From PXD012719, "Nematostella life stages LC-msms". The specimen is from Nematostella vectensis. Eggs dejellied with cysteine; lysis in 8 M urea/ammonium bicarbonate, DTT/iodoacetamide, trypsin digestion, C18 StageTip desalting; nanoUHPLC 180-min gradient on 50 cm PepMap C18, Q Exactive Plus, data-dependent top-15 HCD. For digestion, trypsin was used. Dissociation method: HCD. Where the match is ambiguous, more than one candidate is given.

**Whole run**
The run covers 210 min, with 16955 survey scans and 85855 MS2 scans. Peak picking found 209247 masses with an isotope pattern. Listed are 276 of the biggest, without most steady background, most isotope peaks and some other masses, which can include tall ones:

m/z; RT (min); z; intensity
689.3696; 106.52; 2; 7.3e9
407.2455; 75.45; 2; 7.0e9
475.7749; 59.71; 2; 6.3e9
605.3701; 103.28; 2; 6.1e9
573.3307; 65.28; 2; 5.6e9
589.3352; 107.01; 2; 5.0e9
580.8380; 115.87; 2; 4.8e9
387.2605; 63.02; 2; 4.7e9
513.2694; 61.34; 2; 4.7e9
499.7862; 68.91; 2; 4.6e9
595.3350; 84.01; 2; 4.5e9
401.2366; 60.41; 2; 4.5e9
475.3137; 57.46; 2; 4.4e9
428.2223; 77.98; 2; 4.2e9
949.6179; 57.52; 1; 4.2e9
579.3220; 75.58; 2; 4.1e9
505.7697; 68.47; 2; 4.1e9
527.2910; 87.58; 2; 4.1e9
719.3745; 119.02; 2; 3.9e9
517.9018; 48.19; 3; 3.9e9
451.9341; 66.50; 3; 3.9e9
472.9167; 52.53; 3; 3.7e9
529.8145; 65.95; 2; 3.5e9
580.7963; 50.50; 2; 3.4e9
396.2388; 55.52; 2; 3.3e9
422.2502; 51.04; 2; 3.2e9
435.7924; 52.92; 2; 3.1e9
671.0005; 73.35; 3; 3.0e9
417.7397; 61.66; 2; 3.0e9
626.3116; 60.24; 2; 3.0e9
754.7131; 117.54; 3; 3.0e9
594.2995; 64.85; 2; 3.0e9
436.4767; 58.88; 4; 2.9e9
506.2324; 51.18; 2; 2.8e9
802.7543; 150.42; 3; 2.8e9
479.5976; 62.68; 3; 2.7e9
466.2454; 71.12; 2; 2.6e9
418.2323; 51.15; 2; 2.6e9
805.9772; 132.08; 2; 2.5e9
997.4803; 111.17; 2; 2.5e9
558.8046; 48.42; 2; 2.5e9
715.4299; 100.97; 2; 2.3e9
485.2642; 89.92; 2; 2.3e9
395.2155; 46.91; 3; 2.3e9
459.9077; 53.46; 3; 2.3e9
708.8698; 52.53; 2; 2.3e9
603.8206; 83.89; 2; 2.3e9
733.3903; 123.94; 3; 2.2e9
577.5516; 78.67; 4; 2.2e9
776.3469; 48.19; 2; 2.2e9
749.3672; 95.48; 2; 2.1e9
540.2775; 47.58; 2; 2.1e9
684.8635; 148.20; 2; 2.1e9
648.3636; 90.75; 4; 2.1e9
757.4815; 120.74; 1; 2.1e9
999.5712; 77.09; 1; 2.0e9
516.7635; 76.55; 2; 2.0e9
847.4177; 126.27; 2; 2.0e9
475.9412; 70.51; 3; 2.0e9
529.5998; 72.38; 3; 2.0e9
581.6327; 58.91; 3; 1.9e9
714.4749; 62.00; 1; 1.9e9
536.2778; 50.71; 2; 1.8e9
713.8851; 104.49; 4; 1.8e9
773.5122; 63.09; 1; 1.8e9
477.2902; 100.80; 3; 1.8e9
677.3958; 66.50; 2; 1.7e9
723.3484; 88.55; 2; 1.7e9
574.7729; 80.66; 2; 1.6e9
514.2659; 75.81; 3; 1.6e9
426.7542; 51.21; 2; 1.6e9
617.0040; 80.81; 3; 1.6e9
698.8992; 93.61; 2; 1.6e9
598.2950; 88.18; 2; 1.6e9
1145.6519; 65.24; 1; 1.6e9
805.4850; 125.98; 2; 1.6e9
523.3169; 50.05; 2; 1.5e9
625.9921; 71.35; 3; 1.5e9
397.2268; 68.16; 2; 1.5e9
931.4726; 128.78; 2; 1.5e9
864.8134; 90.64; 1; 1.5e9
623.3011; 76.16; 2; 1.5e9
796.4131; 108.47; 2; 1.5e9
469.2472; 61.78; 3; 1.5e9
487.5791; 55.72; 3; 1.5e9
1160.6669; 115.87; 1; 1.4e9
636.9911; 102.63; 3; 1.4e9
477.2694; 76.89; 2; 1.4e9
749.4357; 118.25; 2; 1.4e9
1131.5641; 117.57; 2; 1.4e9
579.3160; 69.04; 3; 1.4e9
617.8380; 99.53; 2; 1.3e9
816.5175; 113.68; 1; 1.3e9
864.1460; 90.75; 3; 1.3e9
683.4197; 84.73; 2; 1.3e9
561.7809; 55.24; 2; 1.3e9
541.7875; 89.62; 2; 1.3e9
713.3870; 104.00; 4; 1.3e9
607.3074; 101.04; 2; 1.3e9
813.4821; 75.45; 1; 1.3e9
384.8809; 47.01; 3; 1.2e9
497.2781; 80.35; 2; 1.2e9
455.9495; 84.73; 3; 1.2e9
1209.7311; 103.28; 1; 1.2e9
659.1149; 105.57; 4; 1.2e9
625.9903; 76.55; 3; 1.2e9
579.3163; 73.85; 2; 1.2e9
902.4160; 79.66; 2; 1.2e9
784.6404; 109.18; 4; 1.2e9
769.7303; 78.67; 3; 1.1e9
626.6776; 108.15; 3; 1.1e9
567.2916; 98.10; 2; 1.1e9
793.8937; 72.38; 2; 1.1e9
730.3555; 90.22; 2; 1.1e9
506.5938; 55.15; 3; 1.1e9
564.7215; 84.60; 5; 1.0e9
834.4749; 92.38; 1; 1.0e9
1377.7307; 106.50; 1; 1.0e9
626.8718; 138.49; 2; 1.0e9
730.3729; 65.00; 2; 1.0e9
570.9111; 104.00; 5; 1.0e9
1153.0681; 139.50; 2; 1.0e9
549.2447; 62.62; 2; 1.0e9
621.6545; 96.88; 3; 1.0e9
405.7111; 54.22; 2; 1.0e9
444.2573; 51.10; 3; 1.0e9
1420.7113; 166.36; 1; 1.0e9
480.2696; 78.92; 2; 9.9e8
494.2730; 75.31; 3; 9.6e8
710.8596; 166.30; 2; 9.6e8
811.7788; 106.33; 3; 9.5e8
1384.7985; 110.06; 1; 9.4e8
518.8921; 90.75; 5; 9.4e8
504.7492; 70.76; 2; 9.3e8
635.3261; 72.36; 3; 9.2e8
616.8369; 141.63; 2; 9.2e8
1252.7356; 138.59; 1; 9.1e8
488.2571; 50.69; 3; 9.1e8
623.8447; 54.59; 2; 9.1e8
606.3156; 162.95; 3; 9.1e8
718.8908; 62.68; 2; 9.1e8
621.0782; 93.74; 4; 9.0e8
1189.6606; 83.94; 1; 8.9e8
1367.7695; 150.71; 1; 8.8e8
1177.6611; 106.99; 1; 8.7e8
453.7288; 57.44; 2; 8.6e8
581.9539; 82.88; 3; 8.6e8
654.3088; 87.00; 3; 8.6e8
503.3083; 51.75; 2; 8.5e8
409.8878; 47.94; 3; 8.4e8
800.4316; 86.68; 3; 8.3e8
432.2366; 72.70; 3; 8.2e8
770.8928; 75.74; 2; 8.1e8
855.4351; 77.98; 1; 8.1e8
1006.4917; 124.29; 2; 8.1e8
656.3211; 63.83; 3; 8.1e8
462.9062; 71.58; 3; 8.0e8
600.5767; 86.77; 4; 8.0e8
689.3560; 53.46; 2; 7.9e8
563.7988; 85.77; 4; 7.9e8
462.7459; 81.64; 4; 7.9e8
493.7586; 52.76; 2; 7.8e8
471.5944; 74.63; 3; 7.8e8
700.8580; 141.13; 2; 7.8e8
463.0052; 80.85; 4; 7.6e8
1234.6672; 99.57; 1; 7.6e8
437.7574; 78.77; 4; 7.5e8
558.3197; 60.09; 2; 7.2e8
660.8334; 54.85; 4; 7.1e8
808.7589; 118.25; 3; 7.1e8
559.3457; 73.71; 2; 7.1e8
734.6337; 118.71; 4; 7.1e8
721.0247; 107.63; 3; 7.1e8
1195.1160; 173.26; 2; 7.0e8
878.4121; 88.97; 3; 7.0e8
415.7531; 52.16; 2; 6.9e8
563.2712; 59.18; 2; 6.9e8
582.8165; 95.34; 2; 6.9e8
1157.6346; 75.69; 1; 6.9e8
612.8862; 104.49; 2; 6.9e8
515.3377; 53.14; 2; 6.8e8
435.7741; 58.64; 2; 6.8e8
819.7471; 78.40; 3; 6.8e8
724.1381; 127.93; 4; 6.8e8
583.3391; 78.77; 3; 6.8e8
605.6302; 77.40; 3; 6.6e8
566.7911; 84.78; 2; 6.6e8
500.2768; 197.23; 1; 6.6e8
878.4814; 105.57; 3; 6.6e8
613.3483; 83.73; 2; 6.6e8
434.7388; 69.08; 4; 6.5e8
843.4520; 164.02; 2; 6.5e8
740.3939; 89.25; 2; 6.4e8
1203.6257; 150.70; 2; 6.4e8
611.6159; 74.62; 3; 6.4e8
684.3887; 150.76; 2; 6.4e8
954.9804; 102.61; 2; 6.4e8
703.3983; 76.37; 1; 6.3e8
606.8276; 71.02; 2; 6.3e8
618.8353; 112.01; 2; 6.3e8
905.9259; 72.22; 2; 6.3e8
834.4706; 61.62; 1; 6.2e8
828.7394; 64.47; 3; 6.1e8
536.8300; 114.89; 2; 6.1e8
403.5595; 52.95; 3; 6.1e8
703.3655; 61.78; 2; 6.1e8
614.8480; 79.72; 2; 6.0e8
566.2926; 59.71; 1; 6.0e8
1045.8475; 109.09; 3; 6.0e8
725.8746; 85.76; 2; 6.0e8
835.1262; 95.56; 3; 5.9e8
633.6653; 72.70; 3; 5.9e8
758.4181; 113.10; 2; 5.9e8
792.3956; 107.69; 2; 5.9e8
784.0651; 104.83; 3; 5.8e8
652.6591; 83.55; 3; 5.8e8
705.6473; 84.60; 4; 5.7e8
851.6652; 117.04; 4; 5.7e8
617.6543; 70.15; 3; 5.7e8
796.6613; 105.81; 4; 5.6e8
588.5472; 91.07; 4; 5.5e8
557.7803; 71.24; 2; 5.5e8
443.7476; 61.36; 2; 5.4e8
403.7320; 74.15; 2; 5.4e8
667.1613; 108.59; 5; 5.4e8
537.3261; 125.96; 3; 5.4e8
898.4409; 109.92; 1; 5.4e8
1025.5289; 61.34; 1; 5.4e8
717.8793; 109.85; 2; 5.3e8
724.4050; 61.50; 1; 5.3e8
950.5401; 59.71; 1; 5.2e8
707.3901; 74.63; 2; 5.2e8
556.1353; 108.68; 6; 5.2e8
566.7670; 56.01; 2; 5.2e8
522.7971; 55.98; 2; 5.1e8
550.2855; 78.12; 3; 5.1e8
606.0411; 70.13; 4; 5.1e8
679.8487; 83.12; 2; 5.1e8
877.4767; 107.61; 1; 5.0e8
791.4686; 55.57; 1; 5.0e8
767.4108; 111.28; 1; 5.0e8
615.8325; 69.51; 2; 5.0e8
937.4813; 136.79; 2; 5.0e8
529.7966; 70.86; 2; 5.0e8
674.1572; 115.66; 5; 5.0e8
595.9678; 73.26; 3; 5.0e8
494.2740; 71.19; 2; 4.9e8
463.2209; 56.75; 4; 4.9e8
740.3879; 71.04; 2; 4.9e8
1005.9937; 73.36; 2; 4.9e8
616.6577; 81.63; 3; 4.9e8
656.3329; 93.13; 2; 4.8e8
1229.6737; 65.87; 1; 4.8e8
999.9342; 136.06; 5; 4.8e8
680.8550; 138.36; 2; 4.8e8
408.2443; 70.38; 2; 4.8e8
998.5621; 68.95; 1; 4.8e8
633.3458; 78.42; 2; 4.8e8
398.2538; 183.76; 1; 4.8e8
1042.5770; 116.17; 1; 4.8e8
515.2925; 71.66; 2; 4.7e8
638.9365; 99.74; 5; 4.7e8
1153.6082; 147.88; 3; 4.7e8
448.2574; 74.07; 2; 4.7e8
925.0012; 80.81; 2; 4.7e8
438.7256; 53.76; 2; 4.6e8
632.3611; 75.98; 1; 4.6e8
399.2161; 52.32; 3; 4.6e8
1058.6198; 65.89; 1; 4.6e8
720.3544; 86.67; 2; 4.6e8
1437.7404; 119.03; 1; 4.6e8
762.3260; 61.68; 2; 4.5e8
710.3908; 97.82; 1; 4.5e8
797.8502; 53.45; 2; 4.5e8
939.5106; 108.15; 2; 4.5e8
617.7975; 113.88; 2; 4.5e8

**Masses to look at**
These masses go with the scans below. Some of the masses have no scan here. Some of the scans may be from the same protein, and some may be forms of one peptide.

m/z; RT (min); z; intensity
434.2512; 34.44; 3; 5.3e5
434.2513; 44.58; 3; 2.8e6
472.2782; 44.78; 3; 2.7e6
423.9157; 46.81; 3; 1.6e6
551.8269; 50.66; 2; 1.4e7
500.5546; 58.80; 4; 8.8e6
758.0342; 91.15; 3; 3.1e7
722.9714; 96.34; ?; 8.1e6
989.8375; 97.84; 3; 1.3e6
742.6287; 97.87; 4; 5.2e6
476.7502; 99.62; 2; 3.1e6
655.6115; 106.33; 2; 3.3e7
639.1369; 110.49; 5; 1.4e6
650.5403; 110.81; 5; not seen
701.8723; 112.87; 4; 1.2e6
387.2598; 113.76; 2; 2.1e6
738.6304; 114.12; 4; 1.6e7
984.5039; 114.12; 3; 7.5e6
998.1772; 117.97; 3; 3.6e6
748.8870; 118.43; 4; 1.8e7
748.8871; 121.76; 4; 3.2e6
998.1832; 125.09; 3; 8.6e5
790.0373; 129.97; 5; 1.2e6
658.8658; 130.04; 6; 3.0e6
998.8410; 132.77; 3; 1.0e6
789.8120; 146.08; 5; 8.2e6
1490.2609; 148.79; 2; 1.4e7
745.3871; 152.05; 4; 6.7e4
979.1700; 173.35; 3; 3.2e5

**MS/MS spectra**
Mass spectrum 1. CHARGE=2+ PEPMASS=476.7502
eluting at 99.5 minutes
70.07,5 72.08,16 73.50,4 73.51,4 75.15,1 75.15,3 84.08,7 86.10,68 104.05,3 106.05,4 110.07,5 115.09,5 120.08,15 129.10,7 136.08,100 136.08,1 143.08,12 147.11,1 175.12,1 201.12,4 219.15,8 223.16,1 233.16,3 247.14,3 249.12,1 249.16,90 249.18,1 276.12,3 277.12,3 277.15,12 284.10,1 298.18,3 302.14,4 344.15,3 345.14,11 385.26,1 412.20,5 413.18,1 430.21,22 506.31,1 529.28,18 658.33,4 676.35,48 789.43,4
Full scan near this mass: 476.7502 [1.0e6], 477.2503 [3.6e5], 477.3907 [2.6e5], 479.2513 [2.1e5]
Match: YIFVN[Ammonia-loss]WK (0.75) or something unlisted (0.25)
Source protein: Vitellogenin (NEMVEDRAFT_v1g205229, A7S177), if the peptide is right
Fragment assignments: 72.08 = immonium V | 84.08 = immonium K-NH3 | 86.10 = immonium L/I | 120.08 = immonium F | 129.10 = y1-H2O | 136.08 = immonium Y | 147.11 = y1 | 219.15 = int(FV-CO) | 247.14 = int(FV) | 249.16 = a2 | 277.15 = b2 | 284.10 = int(N[Ammonia-loss]W) | 412.20 = y3-H2O | 413.18 = y3-NH3 | 430.21 = y3 | 529.28 = y4 | 676.35 = y5 | 789.43 = y6

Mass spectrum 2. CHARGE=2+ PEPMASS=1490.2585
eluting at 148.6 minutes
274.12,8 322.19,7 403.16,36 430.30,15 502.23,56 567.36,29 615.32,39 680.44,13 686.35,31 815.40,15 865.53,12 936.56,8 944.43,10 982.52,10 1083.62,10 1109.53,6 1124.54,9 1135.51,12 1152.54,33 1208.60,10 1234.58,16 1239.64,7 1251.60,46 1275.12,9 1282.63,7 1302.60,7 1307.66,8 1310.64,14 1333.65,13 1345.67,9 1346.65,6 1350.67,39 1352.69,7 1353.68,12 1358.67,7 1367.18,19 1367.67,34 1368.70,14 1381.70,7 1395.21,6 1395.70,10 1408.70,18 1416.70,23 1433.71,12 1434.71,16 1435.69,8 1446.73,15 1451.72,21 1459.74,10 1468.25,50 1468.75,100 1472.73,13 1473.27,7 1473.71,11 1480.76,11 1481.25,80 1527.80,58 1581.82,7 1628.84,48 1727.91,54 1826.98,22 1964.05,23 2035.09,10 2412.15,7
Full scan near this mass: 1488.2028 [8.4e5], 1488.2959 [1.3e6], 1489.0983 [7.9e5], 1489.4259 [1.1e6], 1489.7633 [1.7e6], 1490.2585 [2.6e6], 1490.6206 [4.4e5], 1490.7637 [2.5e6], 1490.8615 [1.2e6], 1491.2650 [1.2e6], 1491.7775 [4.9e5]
Match: MVEVLAEEAHVVTPM[Oxidation]S[Formyl]EFAGQIHAIVK (0.40) or something unlisted (0.60)
Source protein: Vitellogenin (NEMVEDRAFT_v1g205229, A7S177), if the peptide is right
Fragment assignments: 430.30 = y4 | 567.36 = y5 | 680.44 = y6 | 865.53 = y8 | 936.56 = y9 | 1083.62 = y10 | 1109.53 = b10 | 1208.60 = b11 | 1302.60 = b24-NH3 2+ | 1307.66 = b12 | 1358.67 = b25-H2O 2+ | 1367.67 = b25 2+ | 1408.70 = b13 | 1481.25 = parent-H2O 2+

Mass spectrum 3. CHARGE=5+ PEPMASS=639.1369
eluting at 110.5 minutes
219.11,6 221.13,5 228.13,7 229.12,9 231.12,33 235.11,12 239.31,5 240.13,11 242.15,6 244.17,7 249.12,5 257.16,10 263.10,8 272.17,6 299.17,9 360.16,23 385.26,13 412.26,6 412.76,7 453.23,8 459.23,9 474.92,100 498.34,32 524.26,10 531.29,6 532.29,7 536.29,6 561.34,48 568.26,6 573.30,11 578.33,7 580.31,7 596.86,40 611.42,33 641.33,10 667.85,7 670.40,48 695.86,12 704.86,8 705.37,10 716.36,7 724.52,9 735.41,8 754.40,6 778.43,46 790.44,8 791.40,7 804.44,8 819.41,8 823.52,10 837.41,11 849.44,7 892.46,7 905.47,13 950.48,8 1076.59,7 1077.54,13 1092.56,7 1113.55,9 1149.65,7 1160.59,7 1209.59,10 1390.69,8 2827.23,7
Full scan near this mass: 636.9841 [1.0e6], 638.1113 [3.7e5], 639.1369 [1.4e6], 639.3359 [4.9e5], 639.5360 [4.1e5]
Match: MVEVLAEEAHVVTPMSEFAGQIHAIVKQK (0.90)
Source protein: Vitellogenin (NEMVEDRAFT_v1g205229, A7S177)
Fragment assignments: 231.12 = b2 | 257.16 = y2-H2O | 299.17 = int(GQI) | 360.16 = b3 | 385.26 = y3-H2O | 412.26 = y7 2+ | 459.23 = b4 | 561.34 = y10 2+ | 596.86 = y11 2+ | 670.40 = y12 2+ | 695.86 = b13-H2O 2+ | 704.86 = b13 2+ | 778.43 = y14 2+ | 823.52 = y7 | 1390.69 = b13-H2O

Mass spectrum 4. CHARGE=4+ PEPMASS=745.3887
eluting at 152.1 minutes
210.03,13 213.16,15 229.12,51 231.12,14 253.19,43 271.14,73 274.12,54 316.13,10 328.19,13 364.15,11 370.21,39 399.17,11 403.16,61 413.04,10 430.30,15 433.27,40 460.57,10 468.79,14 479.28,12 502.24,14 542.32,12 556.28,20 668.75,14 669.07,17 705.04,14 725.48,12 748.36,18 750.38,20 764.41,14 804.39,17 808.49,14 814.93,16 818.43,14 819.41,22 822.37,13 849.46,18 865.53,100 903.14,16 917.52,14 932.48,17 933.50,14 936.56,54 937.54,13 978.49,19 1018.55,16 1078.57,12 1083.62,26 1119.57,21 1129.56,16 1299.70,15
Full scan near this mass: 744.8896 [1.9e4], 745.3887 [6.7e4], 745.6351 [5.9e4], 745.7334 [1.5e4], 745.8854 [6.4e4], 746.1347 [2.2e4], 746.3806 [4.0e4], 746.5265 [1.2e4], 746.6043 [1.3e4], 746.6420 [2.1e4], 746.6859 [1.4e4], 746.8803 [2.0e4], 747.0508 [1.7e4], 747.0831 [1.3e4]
Match: [Carbamyl]-MVEVLAEEAHVVTPMSEFAGQIHAIVK (0.35) or something unlisted (0.65)
Source protein: Vitellogenin (NEMVEDRAFT_v1g205229, A7S177), if the peptide is right
Fragment assignments: 274.12 = b2 | 316.13 = int(PMS) | 328.19 = int(VEV) | 364.15 = int(SEF) | 370.21 = int(AGQI) | 403.16 = b3 | 430.30 = y4 | 433.27 = y8 2+ | 468.79 = y9 2+ | 502.24 = b4 | 542.32 = y10 2+ | 764.41 = y14 2+ | 808.49 = y7 | 814.93 = y15 2+ | 865.53 = y8 | 936.56 = y9 | 1083.62 = y10 | 1299.70 = y12

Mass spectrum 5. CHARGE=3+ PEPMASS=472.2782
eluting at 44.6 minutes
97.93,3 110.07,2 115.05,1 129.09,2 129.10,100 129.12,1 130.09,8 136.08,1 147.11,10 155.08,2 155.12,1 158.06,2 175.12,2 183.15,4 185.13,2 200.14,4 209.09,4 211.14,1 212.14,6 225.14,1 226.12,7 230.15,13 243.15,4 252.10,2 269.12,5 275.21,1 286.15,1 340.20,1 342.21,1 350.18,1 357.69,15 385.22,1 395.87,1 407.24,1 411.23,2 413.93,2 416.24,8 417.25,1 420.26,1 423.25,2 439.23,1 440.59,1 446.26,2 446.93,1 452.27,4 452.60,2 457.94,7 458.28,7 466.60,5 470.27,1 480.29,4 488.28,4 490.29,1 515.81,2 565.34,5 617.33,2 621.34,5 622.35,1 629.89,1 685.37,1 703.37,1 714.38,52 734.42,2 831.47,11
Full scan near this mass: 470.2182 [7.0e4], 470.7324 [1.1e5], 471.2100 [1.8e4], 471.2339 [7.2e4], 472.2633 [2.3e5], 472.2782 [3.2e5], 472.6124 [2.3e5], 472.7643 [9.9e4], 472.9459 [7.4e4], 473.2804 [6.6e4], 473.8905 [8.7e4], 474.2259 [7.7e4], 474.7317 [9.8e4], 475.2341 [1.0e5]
Match: [Carbamyl]-NKVAKPLMNTKK (0.80) or something unlisted (0.20)
Source protein: Vitellogenin (NEMVEDRAFT_v1g205229, A7S177), if the peptide is right
Fragment assignments: 129.10 = y1-H2O | 130.09 = y1-NH3 | 147.11 = y1 | 158.06 = b1 | 269.12 = b2-NH3 | 275.21 = y2 | 286.15 = b2 | 385.22 = b3 | 407.24 = y7-H2O 2+ | 416.24 = y7 2+ | 439.23 = b4-NH3 | 466.60 = parent-NH3 3+ | 480.29 = y8 2+ | 490.29 = y4 | 515.81 = y9 2+ | 565.34 = y10 2+ | 621.34 = y5 | 685.37 = int(PLMNTK) | 734.42 = y6 | 831.47 = y7

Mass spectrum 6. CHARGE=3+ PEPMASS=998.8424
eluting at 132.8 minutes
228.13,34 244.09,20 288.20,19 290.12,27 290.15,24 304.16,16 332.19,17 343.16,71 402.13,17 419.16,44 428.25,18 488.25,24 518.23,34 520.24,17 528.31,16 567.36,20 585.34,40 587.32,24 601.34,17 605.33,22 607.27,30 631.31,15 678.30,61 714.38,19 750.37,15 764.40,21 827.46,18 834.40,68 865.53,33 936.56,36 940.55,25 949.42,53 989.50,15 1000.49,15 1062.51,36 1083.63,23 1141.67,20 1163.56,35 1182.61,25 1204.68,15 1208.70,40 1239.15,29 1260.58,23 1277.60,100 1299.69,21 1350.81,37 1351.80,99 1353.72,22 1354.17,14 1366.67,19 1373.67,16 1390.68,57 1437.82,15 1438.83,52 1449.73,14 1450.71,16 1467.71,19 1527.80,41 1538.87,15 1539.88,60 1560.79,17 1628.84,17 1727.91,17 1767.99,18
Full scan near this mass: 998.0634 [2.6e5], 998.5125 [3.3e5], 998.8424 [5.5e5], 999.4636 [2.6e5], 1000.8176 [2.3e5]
Match: [Carbamyl]-M[Oxidation]VEVLAEEAHVVTPMSEFAGQIHAIVK (0.35) or something unlisted (0.65)
Source protein: Vitellogenin (NEMVEDRAFT_v1g205229, A7S177), if the peptide is right
Fragment assignments: 290.12 = b2 | 419.16 = b3 | 518.23 = b4 | 567.36 = y5 | 631.31 = b5 | 764.40 = y14 2+ | 865.53 = y8 | 936.56 = y9 | 1083.63 = y10 | 1182.61 = y22 2+ | 1239.15 = y23 2+ | 1299.69 = y12 | 1366.67 = b12 | 1467.71 = b13 | 1527.80 = y14 | 1628.84 = y15 | 1727.91 = y16

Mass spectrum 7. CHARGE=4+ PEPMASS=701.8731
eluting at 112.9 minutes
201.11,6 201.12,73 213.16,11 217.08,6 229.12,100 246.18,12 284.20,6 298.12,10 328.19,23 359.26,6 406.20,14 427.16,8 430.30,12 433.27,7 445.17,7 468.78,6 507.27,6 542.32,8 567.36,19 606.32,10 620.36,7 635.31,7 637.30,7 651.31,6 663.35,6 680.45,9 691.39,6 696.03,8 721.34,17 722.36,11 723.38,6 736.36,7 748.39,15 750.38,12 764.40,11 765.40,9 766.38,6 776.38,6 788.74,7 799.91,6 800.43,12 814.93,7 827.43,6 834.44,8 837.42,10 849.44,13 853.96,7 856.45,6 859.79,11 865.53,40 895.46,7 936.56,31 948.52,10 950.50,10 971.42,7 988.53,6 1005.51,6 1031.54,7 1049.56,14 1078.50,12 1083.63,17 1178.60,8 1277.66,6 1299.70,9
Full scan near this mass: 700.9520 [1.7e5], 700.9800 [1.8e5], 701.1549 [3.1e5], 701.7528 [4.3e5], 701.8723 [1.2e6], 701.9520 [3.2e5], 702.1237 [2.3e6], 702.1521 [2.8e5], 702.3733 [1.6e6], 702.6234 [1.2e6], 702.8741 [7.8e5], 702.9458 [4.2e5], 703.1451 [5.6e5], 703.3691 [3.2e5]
Match: VEVLAEEAHVVTPMSEFAGQIHAIVK (0.99)
Source protein: Vitellogenin (NEMVEDRAFT_v1g205229, A7S177)
Fragment assignments: 201.12 = a2 | 213.16 = int(VL) | 217.08 = int(SE) | 229.12 = b2 | 246.18 = y2 | 284.20 = int(VLA) | 328.19 = b3 | 359.26 = y3 | 430.30 = y4 | 433.27 = y8 2+ | 445.17 = int(PMSE) | 468.78 = y9 2+ | 542.32 = y10 2+ | 567.36 = y5 | 680.45 = y6 | 764.40 = y14 2+ | 788.74 = y22 3+ | 814.93 = y15 2+ | 865.53 = y8 | 936.56 = y9 | 1083.63 = y10 | 1277.66 = b12 | 1299.70 = y12

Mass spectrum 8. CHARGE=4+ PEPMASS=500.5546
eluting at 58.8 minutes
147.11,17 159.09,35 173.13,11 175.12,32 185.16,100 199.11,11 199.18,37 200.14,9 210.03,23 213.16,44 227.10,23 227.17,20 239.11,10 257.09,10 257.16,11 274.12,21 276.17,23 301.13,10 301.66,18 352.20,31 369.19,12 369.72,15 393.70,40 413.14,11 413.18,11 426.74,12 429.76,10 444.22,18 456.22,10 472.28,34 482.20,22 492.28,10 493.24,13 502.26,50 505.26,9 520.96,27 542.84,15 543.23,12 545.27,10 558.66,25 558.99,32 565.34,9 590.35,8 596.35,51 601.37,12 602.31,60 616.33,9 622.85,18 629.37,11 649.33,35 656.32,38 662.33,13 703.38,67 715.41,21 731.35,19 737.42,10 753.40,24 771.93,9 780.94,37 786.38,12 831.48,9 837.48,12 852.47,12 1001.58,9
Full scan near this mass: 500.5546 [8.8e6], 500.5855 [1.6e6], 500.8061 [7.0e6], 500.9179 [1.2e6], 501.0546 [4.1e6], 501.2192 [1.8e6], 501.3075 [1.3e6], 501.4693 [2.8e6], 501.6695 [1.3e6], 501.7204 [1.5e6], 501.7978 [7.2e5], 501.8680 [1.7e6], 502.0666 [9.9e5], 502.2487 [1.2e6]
Match: LVLLSTKN[Deamidated]KVAKPLMNTK (0.98)
Source protein: Vitellogenin (NEMVEDRAFT_v1g205229, A7S177)
Fragment assignments: 147.11 = y1 | 185.16 = a2 | 213.16 = b2 | 352.20 = y6 2+ | 456.22 = int(PLMN) | 472.28 = y17 4+ | 492.28 = y9-H2O 2+ | 493.24 = y4 | 520.96 = y14 3+ | 558.66 = y15 3+ | 558.99 = y15 3+ iso1 | 565.34 = y10 2+ | 596.35 = y16 3+ | 622.85 = y11 2+ | 629.37 = y17 3+ | 703.38 = y6 | 737.42 = y13 2+ | 771.93 = y14-H2O 2+ | 780.94 = y14 2+ | 831.48 = y7 | 837.48 = y15 2+ | 1001.58 = y9

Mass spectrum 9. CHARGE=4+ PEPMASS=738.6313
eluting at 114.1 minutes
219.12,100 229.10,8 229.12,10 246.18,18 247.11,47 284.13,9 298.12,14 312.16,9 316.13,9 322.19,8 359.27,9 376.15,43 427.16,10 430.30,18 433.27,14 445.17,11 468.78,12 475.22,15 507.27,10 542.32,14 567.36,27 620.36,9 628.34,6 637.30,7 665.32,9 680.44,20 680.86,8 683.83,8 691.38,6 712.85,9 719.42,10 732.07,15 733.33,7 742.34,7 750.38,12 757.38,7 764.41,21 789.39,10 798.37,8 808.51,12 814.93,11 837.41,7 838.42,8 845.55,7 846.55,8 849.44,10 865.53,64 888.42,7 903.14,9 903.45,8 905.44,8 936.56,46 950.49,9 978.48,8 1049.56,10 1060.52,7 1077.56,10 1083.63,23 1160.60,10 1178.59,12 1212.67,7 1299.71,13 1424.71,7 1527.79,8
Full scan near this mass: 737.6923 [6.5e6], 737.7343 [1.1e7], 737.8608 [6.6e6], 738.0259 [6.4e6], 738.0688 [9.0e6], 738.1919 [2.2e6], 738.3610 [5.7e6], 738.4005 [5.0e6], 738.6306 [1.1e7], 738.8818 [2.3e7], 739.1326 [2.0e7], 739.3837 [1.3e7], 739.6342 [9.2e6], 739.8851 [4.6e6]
Against scan 7, this peptide measures about 147.03 Da heavier. The peaks in common include that scan's y8 2+, y9, y9 2+, y10, y10 2+, y12, y14 2+ and y15 2+. Shifted by that mass: that scan's b2 to 376.15 (b3 here), b3 to 475.22 (b4 here), b12 to 1424.71 (b13 here).
Match: M[Oxidation]VEVLAEEAHVVTPMSEFAGQIHAIVK (0.99)
Source protein: Vitellogenin (NEMVEDRAFT_v1g205229, A7S177)
Fragment assignments: 219.12 = a2 | 229.10 = b2-H2O | 229.12 = int(VE) | 246.18 = y2 | 247.11 = b2 | 298.12 = int(PMS-H2O) | 312.16 = b3-CH4SO | 316.13 = int(PMS) | 322.19 = int(IHA) | 359.27 = y3 | 376.15 = b3 | 430.30 = y4 | 433.27 = y8 2+ | 445.17 = int(PMSE) | 468.78 = y9 2+ | 475.22 = b4 | 542.32 = y10 2+ | 567.36 = y5 | 680.44 = y6 | 712.85 = b13 2+ | 764.41 = y14 2+ | 808.51 = y7 | 814.93 = y15 2+ | 865.53 = y8 | 936.56 = y9 | 1083.63 = y10 | 1160.60 = b11-CH4SO | 1212.67 = y11 | 1299.71 = y12 | 1424.71 = b13 | 1527.79 = y14

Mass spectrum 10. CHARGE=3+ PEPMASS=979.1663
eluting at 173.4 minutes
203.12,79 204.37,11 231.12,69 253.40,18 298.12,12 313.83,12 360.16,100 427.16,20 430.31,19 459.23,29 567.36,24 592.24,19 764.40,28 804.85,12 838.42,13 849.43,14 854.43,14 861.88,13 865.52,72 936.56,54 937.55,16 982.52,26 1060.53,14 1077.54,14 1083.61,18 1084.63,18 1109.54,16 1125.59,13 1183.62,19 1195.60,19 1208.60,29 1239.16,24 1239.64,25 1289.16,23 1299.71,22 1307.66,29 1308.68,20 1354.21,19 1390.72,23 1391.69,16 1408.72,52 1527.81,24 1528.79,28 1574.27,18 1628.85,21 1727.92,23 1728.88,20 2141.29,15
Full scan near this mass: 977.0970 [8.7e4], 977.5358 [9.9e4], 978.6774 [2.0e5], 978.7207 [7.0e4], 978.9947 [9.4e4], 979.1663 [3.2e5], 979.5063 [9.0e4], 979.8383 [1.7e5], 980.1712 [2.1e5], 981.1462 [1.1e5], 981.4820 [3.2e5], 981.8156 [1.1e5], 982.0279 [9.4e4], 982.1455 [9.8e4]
Compared with scan 9, the neutral mass is about 16.02 Da lighter. The peaks in common include that scan's y4, y5, y8, y9, y12, y14 and y14 2+.
Match: MVEVLAEEAHVVTPMSEFAGQIHAIVK (0.90)
Source protein: Vitellogenin (NEMVEDRAFT_v1g205229, A7S177)
Fragment assignments: 203.12 = a2 | 231.12 = b2 | 360.16 = b3 | 430.31 = y4 | 459.23 = b4 | 567.36 = y5 | 764.40 = y14 2+ | 865.52 = y8 | 936.56 = y9 | 982.52 = y18 2+ | 1109.54 = b10 | 1208.60 = b11 | 1239.16 = y23 2+ | 1299.71 = y12 | 1307.66 = b12 | 1390.72 = b13-H2O | 1408.72 = b13 | 1527.81 = y14 | 1628.85 = y15 | 1727.92 = y16

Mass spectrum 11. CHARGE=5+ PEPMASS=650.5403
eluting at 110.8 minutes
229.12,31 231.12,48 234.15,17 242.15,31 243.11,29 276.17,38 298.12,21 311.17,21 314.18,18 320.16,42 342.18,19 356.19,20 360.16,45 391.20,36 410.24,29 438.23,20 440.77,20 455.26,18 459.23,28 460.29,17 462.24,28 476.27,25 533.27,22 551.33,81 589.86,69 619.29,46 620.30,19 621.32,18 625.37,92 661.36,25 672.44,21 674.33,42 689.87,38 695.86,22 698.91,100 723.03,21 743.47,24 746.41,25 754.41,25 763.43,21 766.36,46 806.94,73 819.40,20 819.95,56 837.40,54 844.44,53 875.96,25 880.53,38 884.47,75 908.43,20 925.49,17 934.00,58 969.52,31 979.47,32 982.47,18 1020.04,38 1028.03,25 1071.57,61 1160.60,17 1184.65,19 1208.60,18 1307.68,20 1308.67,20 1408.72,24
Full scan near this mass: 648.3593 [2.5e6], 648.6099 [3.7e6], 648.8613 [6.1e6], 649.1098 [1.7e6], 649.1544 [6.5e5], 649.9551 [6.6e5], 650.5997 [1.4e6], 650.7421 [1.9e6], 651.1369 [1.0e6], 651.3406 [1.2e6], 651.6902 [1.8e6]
Match: MVEVLAEEAHVVTPMSEFAGQIHAIVK[Carbamidomethyl]QK (0.40) or MVEVLAEEAHVVTPMSEFAGQIHAIVKQK[Carbamidomethyl] (0.30) or something unlisted (0.30)
The peaks do not settle the modification site.
Source protein: Vitellogenin (NEMVEDRAFT_v1g205229, A7S177), if the peptide is right
Fragment assignments, taking the likeliest candidate: 231.12 = b2 | 360.16 = b3 | 440.77 = y7 2+ | 459.23 = b4 | 460.29 = y3 | 589.86 = y10 2+ | 625.37 = y11 2+ | 672.44 = y5 | 695.86 = b13-H2O 2+ | 698.91 = y12 2+ | 743.47 = y6 | 754.41 = y13-H2O 2+ | 763.43 = y13 2+ | 806.94 = y14 2+ | 880.53 = y7 | 1208.60 = b11 | 1307.68 = b12 | 1308.67 = b12 iso1 | 1408.72 = b13

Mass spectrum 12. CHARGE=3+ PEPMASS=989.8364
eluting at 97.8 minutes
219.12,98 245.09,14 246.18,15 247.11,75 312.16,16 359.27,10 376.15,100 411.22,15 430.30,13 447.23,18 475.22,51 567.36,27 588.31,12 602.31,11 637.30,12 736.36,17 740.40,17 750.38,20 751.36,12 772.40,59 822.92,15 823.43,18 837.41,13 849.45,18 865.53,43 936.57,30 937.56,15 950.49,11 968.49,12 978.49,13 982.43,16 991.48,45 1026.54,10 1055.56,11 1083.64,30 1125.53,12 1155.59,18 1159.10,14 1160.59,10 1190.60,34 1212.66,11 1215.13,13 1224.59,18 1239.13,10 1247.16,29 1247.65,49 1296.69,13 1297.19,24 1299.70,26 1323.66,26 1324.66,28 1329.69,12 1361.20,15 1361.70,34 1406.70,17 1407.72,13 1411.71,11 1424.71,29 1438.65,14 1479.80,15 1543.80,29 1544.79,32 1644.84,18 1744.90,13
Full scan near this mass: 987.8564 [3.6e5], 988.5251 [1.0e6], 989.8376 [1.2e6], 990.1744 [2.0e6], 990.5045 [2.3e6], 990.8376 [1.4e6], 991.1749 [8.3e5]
Relative to scan 9, this peptide measures about 15.99 Da heavier. The peaks in common include that scan's y2, y3, y4, y5, y8, y9, y10 and y12. Moved by the same mass, divided by the ion's charge: that scan's y14 to 1543.80, y14 2+ to 772.40, y15 2+ to 822.92.
Match: M[Oxidation]VEVLAEEAHVVTPM[Oxidation]SEFAGQIHAIVK (0.99)
Source protein: Vitellogenin (NEMVEDRAFT_v1g205229, A7S177)
Fragment assignments: 219.12 = a2 | 245.09 = int(PM[Oxidation]) | 246.18 = y2 | 247.11 = b2 | 312.16 = b3-CH4SO | 359.27 = y3 | 376.15 = b3 | 411.22 = b4-CH4SO | 430.30 = y4 | 447.23 = a4 | 475.22 = b4 | 567.36 = y5 | 588.31 = b5 | 740.40 = y14-CH4SO 2+ | 772.40 = y14 2+ | 822.92 = y15 2+ | 823.43 = y15 2+ iso1 | 865.53 = y8 | 936.57 = y9 | 1083.64 = y10 | 1125.53 = b10 | 1190.60 = y22 2+ | 1224.59 = b11 | 1299.70 = y12 | 1323.66 = b12 | 1324.66 = b12 iso1 | 1361.20 = y25 2+ | 1361.70 = y25 2+ iso1 | 1406.70 = b13-H2O | 1424.71 = b13 | 1479.80 = y14-CH4SO | 1543.80 = y14 | 1644.84 = y15

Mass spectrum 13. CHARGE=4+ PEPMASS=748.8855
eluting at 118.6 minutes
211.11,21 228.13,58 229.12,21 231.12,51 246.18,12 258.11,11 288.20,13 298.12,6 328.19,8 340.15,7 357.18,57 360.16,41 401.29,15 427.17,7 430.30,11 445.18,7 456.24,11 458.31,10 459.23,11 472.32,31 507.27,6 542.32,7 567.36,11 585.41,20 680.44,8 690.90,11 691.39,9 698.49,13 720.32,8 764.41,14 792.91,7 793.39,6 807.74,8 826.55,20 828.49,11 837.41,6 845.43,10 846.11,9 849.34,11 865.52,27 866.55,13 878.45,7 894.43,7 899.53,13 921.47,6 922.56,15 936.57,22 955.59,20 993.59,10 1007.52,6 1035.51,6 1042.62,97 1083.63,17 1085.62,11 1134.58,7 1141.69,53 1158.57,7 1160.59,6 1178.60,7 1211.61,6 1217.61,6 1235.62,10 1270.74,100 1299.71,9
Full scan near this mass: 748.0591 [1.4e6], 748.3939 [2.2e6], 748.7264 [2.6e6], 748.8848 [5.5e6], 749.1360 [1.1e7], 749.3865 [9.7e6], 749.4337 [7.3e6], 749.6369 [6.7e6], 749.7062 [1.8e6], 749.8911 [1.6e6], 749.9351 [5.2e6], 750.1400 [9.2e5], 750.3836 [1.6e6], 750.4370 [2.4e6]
Match: MVEVLAEEAH[Carbamidomethyl]VVTPMSEFAGQIHAIVK (0.25) or something unlisted (0.75)
Source protein: Vitellogenin (NEMVEDRAFT_v1g205229, A7S177), if the peptide is right
Fragment assignments: 231.12 = b2 | 246.18 = y2 | 328.19 = int(VEV) | 360.16 = b3 | 430.30 = y4 | 445.18 = int(PMSE) | 459.23 = b4 | 542.32 = y10 2+ | 567.36 = y5 | 680.44 = y6 | 764.41 = y14 2+ | 807.74 = y22 3+ | 845.43 = y23 3+ | 865.52 = y8 | 878.45 = y24 3+ | 921.47 = y25 3+ | 936.57 = y9 | 1083.63 = y10 | 1299.71 = y12

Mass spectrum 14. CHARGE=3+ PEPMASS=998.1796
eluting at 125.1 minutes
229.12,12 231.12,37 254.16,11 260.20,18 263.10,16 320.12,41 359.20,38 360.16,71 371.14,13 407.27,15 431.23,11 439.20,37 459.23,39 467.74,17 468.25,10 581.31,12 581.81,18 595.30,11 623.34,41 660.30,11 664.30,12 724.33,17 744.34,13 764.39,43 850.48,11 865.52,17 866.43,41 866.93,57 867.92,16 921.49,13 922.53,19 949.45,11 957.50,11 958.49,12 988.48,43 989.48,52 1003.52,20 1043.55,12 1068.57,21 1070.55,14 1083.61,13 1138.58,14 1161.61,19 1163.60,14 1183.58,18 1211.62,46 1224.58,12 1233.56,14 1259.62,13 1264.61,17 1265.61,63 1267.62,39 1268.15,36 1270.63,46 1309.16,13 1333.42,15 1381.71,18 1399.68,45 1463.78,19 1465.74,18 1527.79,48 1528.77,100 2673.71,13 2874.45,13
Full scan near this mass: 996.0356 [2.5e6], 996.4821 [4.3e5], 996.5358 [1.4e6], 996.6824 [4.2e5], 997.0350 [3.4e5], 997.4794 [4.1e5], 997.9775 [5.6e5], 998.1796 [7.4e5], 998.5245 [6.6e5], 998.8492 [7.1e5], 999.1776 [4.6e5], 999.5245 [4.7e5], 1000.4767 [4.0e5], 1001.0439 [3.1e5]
Match: MVEVLAEEAH[Carbamidomethyl]VVTPMSEFAGQIHAIVK (0.30) or something unlisted (0.70)
Source protein: Vitellogenin (NEMVEDRAFT_v1g205229, A7S177), if the peptide is right
Fragment assignments: 231.12 = b2 | 360.16 = b3 | 431.23 = a4 | 459.23 = b4 | 764.39 = y14 2+ | 865.52 = y8 | 1083.61 = y10 | 1265.61 = b11 | 1381.71 = y25 2+ | 1465.74 = b13 | 1527.79 = y14

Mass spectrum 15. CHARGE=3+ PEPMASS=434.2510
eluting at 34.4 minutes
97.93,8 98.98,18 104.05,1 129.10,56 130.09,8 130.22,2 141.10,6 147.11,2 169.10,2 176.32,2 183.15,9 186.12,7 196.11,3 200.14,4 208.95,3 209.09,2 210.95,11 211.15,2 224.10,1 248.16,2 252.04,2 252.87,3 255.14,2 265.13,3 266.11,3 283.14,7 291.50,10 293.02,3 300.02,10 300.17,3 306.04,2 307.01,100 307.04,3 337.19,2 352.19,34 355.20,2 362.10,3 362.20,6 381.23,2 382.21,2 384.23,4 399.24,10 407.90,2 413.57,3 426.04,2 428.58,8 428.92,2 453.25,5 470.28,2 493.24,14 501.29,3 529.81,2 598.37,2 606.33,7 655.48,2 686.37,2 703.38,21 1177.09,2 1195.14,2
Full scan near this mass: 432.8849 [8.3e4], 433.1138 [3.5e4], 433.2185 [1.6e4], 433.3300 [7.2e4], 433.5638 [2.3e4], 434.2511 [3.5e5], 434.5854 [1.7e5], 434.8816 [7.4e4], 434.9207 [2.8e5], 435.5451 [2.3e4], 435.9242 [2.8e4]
Match: NK[Carbamidomethyl]VAKPLMNTK (0.40) or [Carbamidomethyl]-NKVAKPLMNTK (0.30) or something unlisted (0.30)
The peaks do not settle the modification site.
Source protein: Vitellogenin (NEMVEDRAFT_v1g205229, A7S177), if the peptide is right
Fragment assignments, taking the likeliest candidate: 104.05 = immonium M | 129.10 = y1-H2O | 130.09 = y1-NH3 | 147.11 = y1 | 248.16 = y2 | 283.14 = b2-NH3 | 300.17 = b2 | 352.19 = y6 2+ | 362.20 = y3 | 381.23 = b3-H2O | 382.21 = b3-NH3 | 399.24 = b3 | 428.58 = parent-NH3 3+ | 453.25 = b4-NH3 | 470.28 = b4 | 493.24 = y4 | 501.29 = y9 2+ | 598.37 = b5 | 606.33 = y5 | 703.38 = y6

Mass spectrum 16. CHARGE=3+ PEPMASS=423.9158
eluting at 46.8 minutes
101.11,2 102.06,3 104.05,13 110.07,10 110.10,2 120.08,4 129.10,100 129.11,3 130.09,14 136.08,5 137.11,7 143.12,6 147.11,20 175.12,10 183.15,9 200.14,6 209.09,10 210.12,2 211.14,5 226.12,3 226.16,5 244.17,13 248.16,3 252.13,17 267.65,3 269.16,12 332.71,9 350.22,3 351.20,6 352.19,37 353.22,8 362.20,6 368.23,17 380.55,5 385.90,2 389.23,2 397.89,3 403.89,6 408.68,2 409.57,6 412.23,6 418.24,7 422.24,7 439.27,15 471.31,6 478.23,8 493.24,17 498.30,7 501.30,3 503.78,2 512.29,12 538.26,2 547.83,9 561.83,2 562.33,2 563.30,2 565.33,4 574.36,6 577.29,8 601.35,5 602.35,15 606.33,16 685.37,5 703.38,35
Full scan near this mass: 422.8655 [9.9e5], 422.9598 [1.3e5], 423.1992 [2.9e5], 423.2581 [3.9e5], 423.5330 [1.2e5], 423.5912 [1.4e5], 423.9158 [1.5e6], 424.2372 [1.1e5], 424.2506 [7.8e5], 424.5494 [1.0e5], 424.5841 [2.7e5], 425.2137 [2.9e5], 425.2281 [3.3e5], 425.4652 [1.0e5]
Against scan 8, this peptide measures about 729.46 Da lighter. Recurring here: scan 8's y1, y4, y6 and y6 2+.
Match: [Delta:H(2)C(2)]-NKVAKPLMNTK (0.90)
Source protein: Vitellogenin (NEMVEDRAFT_v1g205229, A7S177)
Fragment assignments: 101.11 = immonium K | 104.05 = immonium M | 129.10 = y1-H2O | 130.09 = y1-NH3 | 147.11 = y1 | 183.15 = int(PL-CO) | 200.14 = int(AK) | 211.14 = int(PL) | 226.16 = int(KP) | 248.16 = y2 | 252.13 = b2-NH3 | 269.16 = b2 | 332.71 = b6 2+ | 350.22 = b3-H2O | 351.20 = b3-NH3 | 352.19 = y6 2+ | 362.20 = y3 | 368.23 = b3 | 418.24 = parent-NH3 3+ | 422.24 = b4-NH3 | 439.27 = b4 | 493.24 = y4 | 501.30 = y9 2+ | 606.33 = y5 | 685.37 = y6-H2O | 703.38 = y6

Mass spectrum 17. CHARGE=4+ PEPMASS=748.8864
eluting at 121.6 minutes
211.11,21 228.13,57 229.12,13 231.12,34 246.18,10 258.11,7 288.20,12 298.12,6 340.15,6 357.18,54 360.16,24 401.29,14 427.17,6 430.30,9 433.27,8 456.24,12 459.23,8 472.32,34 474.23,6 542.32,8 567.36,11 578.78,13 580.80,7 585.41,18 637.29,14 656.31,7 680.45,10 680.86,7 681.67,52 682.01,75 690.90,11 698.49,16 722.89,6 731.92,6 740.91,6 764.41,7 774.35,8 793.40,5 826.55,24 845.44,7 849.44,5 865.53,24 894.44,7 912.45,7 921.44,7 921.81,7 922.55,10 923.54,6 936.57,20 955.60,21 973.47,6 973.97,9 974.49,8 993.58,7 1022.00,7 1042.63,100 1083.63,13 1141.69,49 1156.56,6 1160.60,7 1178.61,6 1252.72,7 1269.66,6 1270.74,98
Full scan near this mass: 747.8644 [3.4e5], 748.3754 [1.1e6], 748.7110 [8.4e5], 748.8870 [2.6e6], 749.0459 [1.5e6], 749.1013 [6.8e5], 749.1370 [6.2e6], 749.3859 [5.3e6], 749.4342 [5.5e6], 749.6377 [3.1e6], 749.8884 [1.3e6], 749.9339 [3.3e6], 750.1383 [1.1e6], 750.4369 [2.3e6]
Match: MVEVLAEEAH[Carbamidomethyl]VVTPMSEFAGQIHAIVK (0.30) or something unlisted (0.70)
Source protein: Vitellogenin (NEMVEDRAFT_v1g205229, A7S177), if the peptide is right
Fragment assignments: 231.12 = b2 | 246.18 = y2 | 360.16 = b3 | 430.30 = y4 | 433.27 = y8 2+ | 459.23 = b4 | 542.32 = y10 2+ | 567.36 = y5 | 680.45 = y6 | 764.41 = y14 2+ | 845.44 = y23 3+ | 865.53 = y8 | 936.57 = y9 | 1083.63 = y10

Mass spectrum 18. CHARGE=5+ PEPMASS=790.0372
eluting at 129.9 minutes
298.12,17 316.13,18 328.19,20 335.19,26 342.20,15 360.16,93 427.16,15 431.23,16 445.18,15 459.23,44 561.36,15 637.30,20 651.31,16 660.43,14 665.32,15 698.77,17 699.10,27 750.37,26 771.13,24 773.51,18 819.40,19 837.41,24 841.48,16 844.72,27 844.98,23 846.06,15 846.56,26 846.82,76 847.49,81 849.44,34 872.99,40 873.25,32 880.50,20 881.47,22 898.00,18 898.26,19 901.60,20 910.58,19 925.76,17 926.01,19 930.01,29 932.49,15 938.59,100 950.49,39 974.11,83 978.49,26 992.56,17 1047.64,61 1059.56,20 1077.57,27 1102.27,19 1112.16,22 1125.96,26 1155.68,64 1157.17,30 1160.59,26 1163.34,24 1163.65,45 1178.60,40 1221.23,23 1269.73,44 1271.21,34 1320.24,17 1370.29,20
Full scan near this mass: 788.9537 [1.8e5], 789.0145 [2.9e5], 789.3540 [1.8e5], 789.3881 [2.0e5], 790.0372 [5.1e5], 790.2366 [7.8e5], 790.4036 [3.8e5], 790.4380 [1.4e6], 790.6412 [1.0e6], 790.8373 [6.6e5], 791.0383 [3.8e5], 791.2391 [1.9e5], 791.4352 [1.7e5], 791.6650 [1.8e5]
Compared with scan 3, the neutral mass is about 754.50 Da heavier. Shared peaks include that scan's b3 and b4. Moved by the same mass, divided by the ion's charge: that scan's y10 2+ to 938.59 (y17 2+ here), y11 2+ to 974.11 (y18 2+ here), y12 2+ to 1047.64 (y19 2+ here), y14 2+ to 1155.68 (y21 2+ here).
Match: MVEVLAEEAHVVTPMSEFAGQIHAIVKQKLVLLSTK (0.90)
Source protein: Vitellogenin (NEMVEDRAFT_v1g205229, A7S177)
Fragment assignments: 298.12 = int(PMS-H2O) | 316.13 = int(PMS) | 328.19 = int(VEV) | 335.19 = y3 | 342.20 = int(EVL) | 360.16 = b3 | 431.23 = a4 | 445.18 = int(PMSE) | 459.23 = b4 | 561.36 = y5 | 660.43 = y6 | 698.77 = y19 3+ | 699.10 = y19 3+ iso1 | 773.51 = y7 | 846.06 = y15 2+ | 846.56 = y15 2+ iso1 | 846.82 = y23 3+ | 880.50 = y24 3+ | 901.60 = y8 | 938.59 = y17 2+ | 974.11 = y18 2+ | 1047.64 = y19 2+ | 1112.16 = y20 2+ | 1155.68 = y21 2+ | 1269.73 = y23 2+ | 1320.24 = y24 2+

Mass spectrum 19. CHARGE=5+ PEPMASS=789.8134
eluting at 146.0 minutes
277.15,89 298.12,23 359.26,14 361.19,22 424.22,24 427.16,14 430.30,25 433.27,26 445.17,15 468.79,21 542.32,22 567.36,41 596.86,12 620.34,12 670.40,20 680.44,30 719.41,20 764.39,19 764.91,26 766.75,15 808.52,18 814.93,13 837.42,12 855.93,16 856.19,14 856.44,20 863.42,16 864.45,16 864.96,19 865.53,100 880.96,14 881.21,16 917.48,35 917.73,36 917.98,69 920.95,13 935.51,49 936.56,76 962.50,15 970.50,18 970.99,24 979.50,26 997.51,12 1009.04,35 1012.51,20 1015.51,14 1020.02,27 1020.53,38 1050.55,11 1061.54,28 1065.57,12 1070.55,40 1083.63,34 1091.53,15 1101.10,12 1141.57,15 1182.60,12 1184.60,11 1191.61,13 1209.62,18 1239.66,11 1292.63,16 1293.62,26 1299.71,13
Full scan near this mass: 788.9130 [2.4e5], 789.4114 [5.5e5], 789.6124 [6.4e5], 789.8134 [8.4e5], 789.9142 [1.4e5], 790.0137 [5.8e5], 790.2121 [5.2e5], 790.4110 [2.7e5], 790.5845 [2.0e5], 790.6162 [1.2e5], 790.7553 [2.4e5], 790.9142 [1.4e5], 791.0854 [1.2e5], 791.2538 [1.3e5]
Match: YIFVNWK[Carbamyl]M[Oxidation]VEVLAEEAHVVTPMSEFAGQIHAIVK (0.35) or something unlisted (0.65)
Source protein: Vitellogenin (NEMVEDRAFT_v1g205229, A7S177), if the peptide is right
Fragment assignments: 277.15 = b2 | 359.26 = y3 | 361.19 = int(FVN) | 424.22 = b3 | 430.30 = y4 | 433.27 = y8 2+ | 445.17 = int(PMSE) | 468.79 = y9 2+ | 542.32 = y10 2+ | 567.36 = y5 | 680.44 = y6 | 808.52 = y7 | 814.93 = y15 2+ | 855.93 = y16-NH3 2+ | 856.44 = y16-NH3 2+ iso1 | 864.45 = y16 2+ | 864.96 = y16 2+ iso1 | 865.53 = y8 | 935.51 = y26 3+ | 936.56 = y9 | 1009.04 = y19-H2O 2+ | 1083.63 = y10 | 1141.57 = b8 | 1182.60 = y22 2+ | 1209.62 = b20 2+ | 1299.71 = y12

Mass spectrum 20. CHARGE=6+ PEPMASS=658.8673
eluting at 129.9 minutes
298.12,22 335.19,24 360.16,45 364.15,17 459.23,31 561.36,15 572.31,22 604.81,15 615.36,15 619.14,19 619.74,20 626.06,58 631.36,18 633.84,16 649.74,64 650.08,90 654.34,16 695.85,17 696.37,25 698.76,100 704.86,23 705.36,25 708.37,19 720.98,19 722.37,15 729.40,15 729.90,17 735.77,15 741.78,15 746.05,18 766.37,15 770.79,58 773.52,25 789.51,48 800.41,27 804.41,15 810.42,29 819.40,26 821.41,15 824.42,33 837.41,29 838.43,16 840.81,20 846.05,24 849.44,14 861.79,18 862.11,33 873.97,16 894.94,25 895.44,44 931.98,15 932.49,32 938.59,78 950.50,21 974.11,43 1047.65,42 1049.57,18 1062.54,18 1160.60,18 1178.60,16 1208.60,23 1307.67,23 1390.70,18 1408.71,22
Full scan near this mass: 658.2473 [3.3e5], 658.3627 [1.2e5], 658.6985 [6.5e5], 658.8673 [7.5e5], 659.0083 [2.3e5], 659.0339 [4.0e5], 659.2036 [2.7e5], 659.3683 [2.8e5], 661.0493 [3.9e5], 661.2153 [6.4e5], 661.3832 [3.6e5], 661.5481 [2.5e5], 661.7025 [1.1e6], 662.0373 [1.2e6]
Match: MVEVLAEEAHVVTPMSEFAGQIHAIVKQKLVLLSTK via the M+2 peak (0.90)
Source protein: Vitellogenin (NEMVEDRAFT_v1g205229, A7S177)
Fragment assignments: 335.19 = y3 | 360.16 = b3 | 364.15 = int(SEF) | 459.23 = b4 | 561.36 = y5 | 572.31 = b5 | 604.81 = b11 2+ | 626.06 = y17 3+ | 649.74 = y18 3+ | 650.08 = y18 3+ iso1 | 654.34 = b12 2+ | 695.85 = b13-H2O 2+ | 698.76 = y19 3+ | 704.86 = b13 2+ | 705.36 = b13 2+ iso1 | 720.98 = y13 2+ | 741.78 = y20 3+ | 770.79 = y21 3+ | 773.52 = y7 | 789.51 = y14 2+ | 846.05 = y15 2+ | 938.59 = y17 2+ | 974.11 = y18 2+ | 1047.65 = y19 2+ | 1208.60 = b11 | 1307.67 = b12 | 1390.70 = b13-H2O | 1408.71 = b13

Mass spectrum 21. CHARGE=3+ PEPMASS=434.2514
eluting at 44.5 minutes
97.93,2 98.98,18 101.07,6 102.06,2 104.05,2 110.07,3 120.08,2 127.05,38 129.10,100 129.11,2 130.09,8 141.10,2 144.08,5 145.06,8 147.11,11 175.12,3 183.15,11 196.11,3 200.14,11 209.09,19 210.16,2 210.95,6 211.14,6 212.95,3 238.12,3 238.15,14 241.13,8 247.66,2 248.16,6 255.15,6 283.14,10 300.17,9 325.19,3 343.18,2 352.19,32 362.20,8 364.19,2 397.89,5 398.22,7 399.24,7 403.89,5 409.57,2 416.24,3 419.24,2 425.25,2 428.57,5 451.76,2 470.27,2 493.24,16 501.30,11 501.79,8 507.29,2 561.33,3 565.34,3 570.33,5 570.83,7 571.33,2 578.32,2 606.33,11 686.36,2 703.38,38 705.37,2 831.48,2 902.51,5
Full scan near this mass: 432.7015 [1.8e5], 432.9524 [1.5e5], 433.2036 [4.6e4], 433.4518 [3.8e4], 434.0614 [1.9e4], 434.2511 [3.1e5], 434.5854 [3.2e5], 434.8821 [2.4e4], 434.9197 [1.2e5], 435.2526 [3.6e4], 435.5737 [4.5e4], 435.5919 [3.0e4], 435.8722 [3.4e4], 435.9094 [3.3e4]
Against scan 16, the neutral mass is about 31.01 Da heavier. The peaks in common include that scan's y1, y2, y3, y4, y5, y6, y6 2+ and y9 2+. Moved by the same mass: that scan's b2 to 300.17, b3 to 399.24, b4 to 470.27.
Match: [Carbamidomethyl]-NKVAKPLMNTK (0.75) or NK[Carbamidomethyl]VAKPLMNTK (0.15)
The peaks do not settle the modification site.
Source protein: Vitellogenin (NEMVEDRAFT_v1g205229, A7S177)
Fragment assignments, taking the likeliest candidate: 104.05 = immonium M | 129.10 = y1-H2O | 130.09 = y1-NH3 | 144.08 = a1 | 147.11 = y1 | 238.12 = y4-H2O 2+ | 248.16 = y2 | 283.14 = b2-NH3 | 300.17 = b2 | 343.18 = y6-H2O 2+ | 352.19 = y6 2+ | 362.20 = y3 | 399.24 = b3 | 416.24 = y7 2+ | 428.57 = parent-NH3 3+ | 451.76 = y8 2+ | 470.27 = b4 | 493.24 = y4 | 501.30 = y9 2+ | 565.34 = y10 2+ | 606.33 = y5 | 686.36 = y6-NH3 | 703.38 = y6 | 831.48 = y7 | 902.51 = y8

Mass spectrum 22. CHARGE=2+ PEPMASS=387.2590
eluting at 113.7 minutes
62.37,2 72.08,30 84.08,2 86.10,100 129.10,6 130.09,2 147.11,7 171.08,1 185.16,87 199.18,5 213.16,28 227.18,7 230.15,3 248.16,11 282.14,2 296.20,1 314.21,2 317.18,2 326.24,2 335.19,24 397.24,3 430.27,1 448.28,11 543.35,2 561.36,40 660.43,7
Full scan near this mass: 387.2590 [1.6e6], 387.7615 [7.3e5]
Against scan 18, this peptide measures about 3172.65 Da lighter. Shared peaks include scan 18's y3, y5 and y6.
Match: LVLLSTK (0.95)
Source protein: Vitellogenin (NEMVEDRAFT_v1g205229, A7S177)
Fragment assignments: 72.08 = immonium V | 84.08 = immonium K-NH3 | 86.10 = immonium L/I | 129.10 = y1-H2O | 130.09 = y1-NH3 | 147.11 = y1 | 185.16 = a2 | 199.18 = int(LL-CO) | 213.16 = b2 | 227.18 = int(LL) | 230.15 = y2-H2O | 248.16 = y2 | 296.20 = int(LLS-H2O) | 314.21 = int(LLS) | 317.18 = y3-H2O | 326.24 = b3 | 335.19 = y3 | 430.27 = y4-H2O | 448.28 = y4 | 543.35 = y5-H2O | 561.36 = y5 | 660.43 = y6

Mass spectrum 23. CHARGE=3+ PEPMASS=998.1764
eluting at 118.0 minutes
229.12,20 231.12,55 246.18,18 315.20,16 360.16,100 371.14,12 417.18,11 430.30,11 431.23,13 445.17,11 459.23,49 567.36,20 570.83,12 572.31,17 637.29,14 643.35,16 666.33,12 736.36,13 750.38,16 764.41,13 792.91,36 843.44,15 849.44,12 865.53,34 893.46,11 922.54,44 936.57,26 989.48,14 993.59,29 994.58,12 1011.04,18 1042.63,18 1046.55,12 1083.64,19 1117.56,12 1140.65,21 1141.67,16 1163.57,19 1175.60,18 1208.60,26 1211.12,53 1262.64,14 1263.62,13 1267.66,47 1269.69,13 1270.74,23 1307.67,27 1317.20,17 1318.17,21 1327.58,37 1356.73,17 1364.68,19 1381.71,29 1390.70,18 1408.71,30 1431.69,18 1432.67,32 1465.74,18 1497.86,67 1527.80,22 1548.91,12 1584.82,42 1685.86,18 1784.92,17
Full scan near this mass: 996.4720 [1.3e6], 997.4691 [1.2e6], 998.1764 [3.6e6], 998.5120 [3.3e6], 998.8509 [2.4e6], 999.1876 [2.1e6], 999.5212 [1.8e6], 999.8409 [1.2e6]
Match: MVEVLAEEAHVVTPMSEFAGQIH[Carbamidomethyl]AIVK (0.30) or something unlisted (0.70)
Source protein: Vitellogenin (NEMVEDRAFT_v1g205229, A7S177), if the peptide is right
Fragment assignments: 229.12 = int(VE) | 231.12 = b2 | 246.18 = y2 | 360.16 = b3 | 417.18 = int(TPMS) | 430.30 = y4 | 431.23 = a4 | 445.17 = int(PMSE) | 459.23 = b4 | 570.83 = y10 2+ | 572.31 = b5 | 643.35 = b6 | 792.91 = y14 2+ | 843.44 = y15 2+ | 865.53 = y7 | 922.54 = y8 | 993.59 = y9 | 1011.04 = y18 2+ | 1046.55 = y19 2+ | 1140.65 = y10 | 1175.60 = y21 2+ | 1208.60 = b11 | 1211.12 = y22 2+ | 1267.66 = y23 2+ | 1269.69 = y11 | 1307.67 = b12 | 1317.20 = y24 2+ | 1356.73 = y12 | 1381.71 = y25 2+ | 1390.70 = b13-H2O | 1408.71 = b13 | 1584.82 = y14 | 1685.86 = y15 | 1784.92 = y16

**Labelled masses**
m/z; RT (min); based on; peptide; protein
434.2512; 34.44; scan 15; NK[Carbamidomethyl]VAKPLMNTK (only a guess); Vitellogenin (A7S177), if the peptide is right
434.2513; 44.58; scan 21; [Carbamidomethyl]-NKVAKPLMNTK (site uncertain); Vitellogenin (A7S177)
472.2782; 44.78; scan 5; [Carbamyl]-NKVAKPLMNTKK (uncertain); Vitellogenin (A7S177), if the peptide is right
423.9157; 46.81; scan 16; [Delta:H(2)C(2)]-NKVAKPLMNTK; Vitellogenin (A7S177)
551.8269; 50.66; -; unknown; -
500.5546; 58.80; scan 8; LVLLSTKN[Deamidated]KVAKPLMNTK; Vitellogenin (A7S177)
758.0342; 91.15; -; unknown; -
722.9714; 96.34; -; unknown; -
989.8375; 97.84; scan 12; M[Oxidation]VEVLAEEAHVVTPM[Oxidation]SEFAGQIHAIVK; Vitellogenin (A7S177)
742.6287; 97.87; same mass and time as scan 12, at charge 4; M[Oxidation]VEVLAEEAHVVTPM[Oxidation]SEFAGQIHAIVK; Vitellogenin (A7S177)
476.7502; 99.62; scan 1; YIFVN[Ammonia-loss]WK (uncertain); Vitellogenin (A7S177), if the peptide is right
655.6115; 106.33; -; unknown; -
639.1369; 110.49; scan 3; MVEVLAEEAHVVTPMSEFAGQIHAIVKQK; Vitellogenin (A7S177)
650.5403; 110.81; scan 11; MVEVLAEEAHVVTPMSEFAGQIHAIVK[Carbamidomethyl]QK (only a guess); Vitellogenin (A7S177), if the peptide is right
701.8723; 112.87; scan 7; VEVLAEEAHVVTPMSEFAGQIHAIVK; Vitellogenin (A7S177)
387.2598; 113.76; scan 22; LVLLSTK; Vitellogenin (A7S177)
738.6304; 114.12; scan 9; M[Oxidation]VEVLAEEAHVVTPMSEFAGQIHAIVK; Vitellogenin (A7S177)
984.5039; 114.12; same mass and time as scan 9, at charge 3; M[Oxidation]VEVLAEEAHVVTPMSEFAGQIHAIVK; Vitellogenin (A7S177)
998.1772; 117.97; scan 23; MVEVLAEEAHVVTPMSEFAGQIH[Carbamidomethyl]AIVK (only a guess); Vitellogenin (A7S177), if the peptide is right
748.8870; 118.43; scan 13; MVEVLAEEAH[Carbamidomethyl]VVTPMSEFAGQIHAIVK (only a guess); Vitellogenin (A7S177), if the peptide is right
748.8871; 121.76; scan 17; MVEVLAEEAH[Carbamidomethyl]VVTPMSEFAGQIHAIVK (only a guess); Vitellogenin (A7S177), if the peptide is right
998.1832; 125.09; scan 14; MVEVLAEEAH[Carbamidomethyl]VVTPMSEFAGQIHAIVK (only a guess); Vitellogenin (A7S177), if the peptide is right
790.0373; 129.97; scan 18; MVEVLAEEAHVVTPMSEFAGQIHAIVKQKLVLLSTK; Vitellogenin (A7S177)
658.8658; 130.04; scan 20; MVEVLAEEAHVVTPMSEFAGQIHAIVKQKLVLLSTK via the M+2 peak; Vitellogenin (A7S177)
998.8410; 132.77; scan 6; [Carbamyl]-M[Oxidation]VEVLAEEAHVVTPMSEFAGQIHAIVK (only a guess); Vitellogenin (A7S177), if the peptide is right
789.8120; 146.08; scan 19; YIFVNWK[Carbamyl]M[Oxidation]VEVLAEEAHVVTPMSEFAGQIHAIVK (only a guess); Vitellogenin (A7S177), if the peptide is right
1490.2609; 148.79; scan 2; MVEVLAEEAHVVTPM[Oxidation]S[Formyl]EFAGQIHAIVK (only a guess); Vitellogenin (A7S177), if the peptide is right
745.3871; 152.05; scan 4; [Carbamyl]-MVEVLAEEAHVVTPMSEFAGQIHAIVK (only a guess); Vitellogenin (A7S177), if the peptide is right
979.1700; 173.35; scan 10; MVEVLAEEAHVVTPMSEFAGQIHAIVK; Vitellogenin (A7S177)

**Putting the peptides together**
- Scans 3, 7, 8, 9, 10, 12, 16, 18, 20, 21 and 22: 7 peptides of Vitellogenin (NEMVEDRAFT_v1g205229, A7S177). These scans cover residues 308-354 of its 1488 residues. Scans 1, 2, 4, 5, 6, 11, 13, 14, 15, 17, 19 and 23 may belong here too.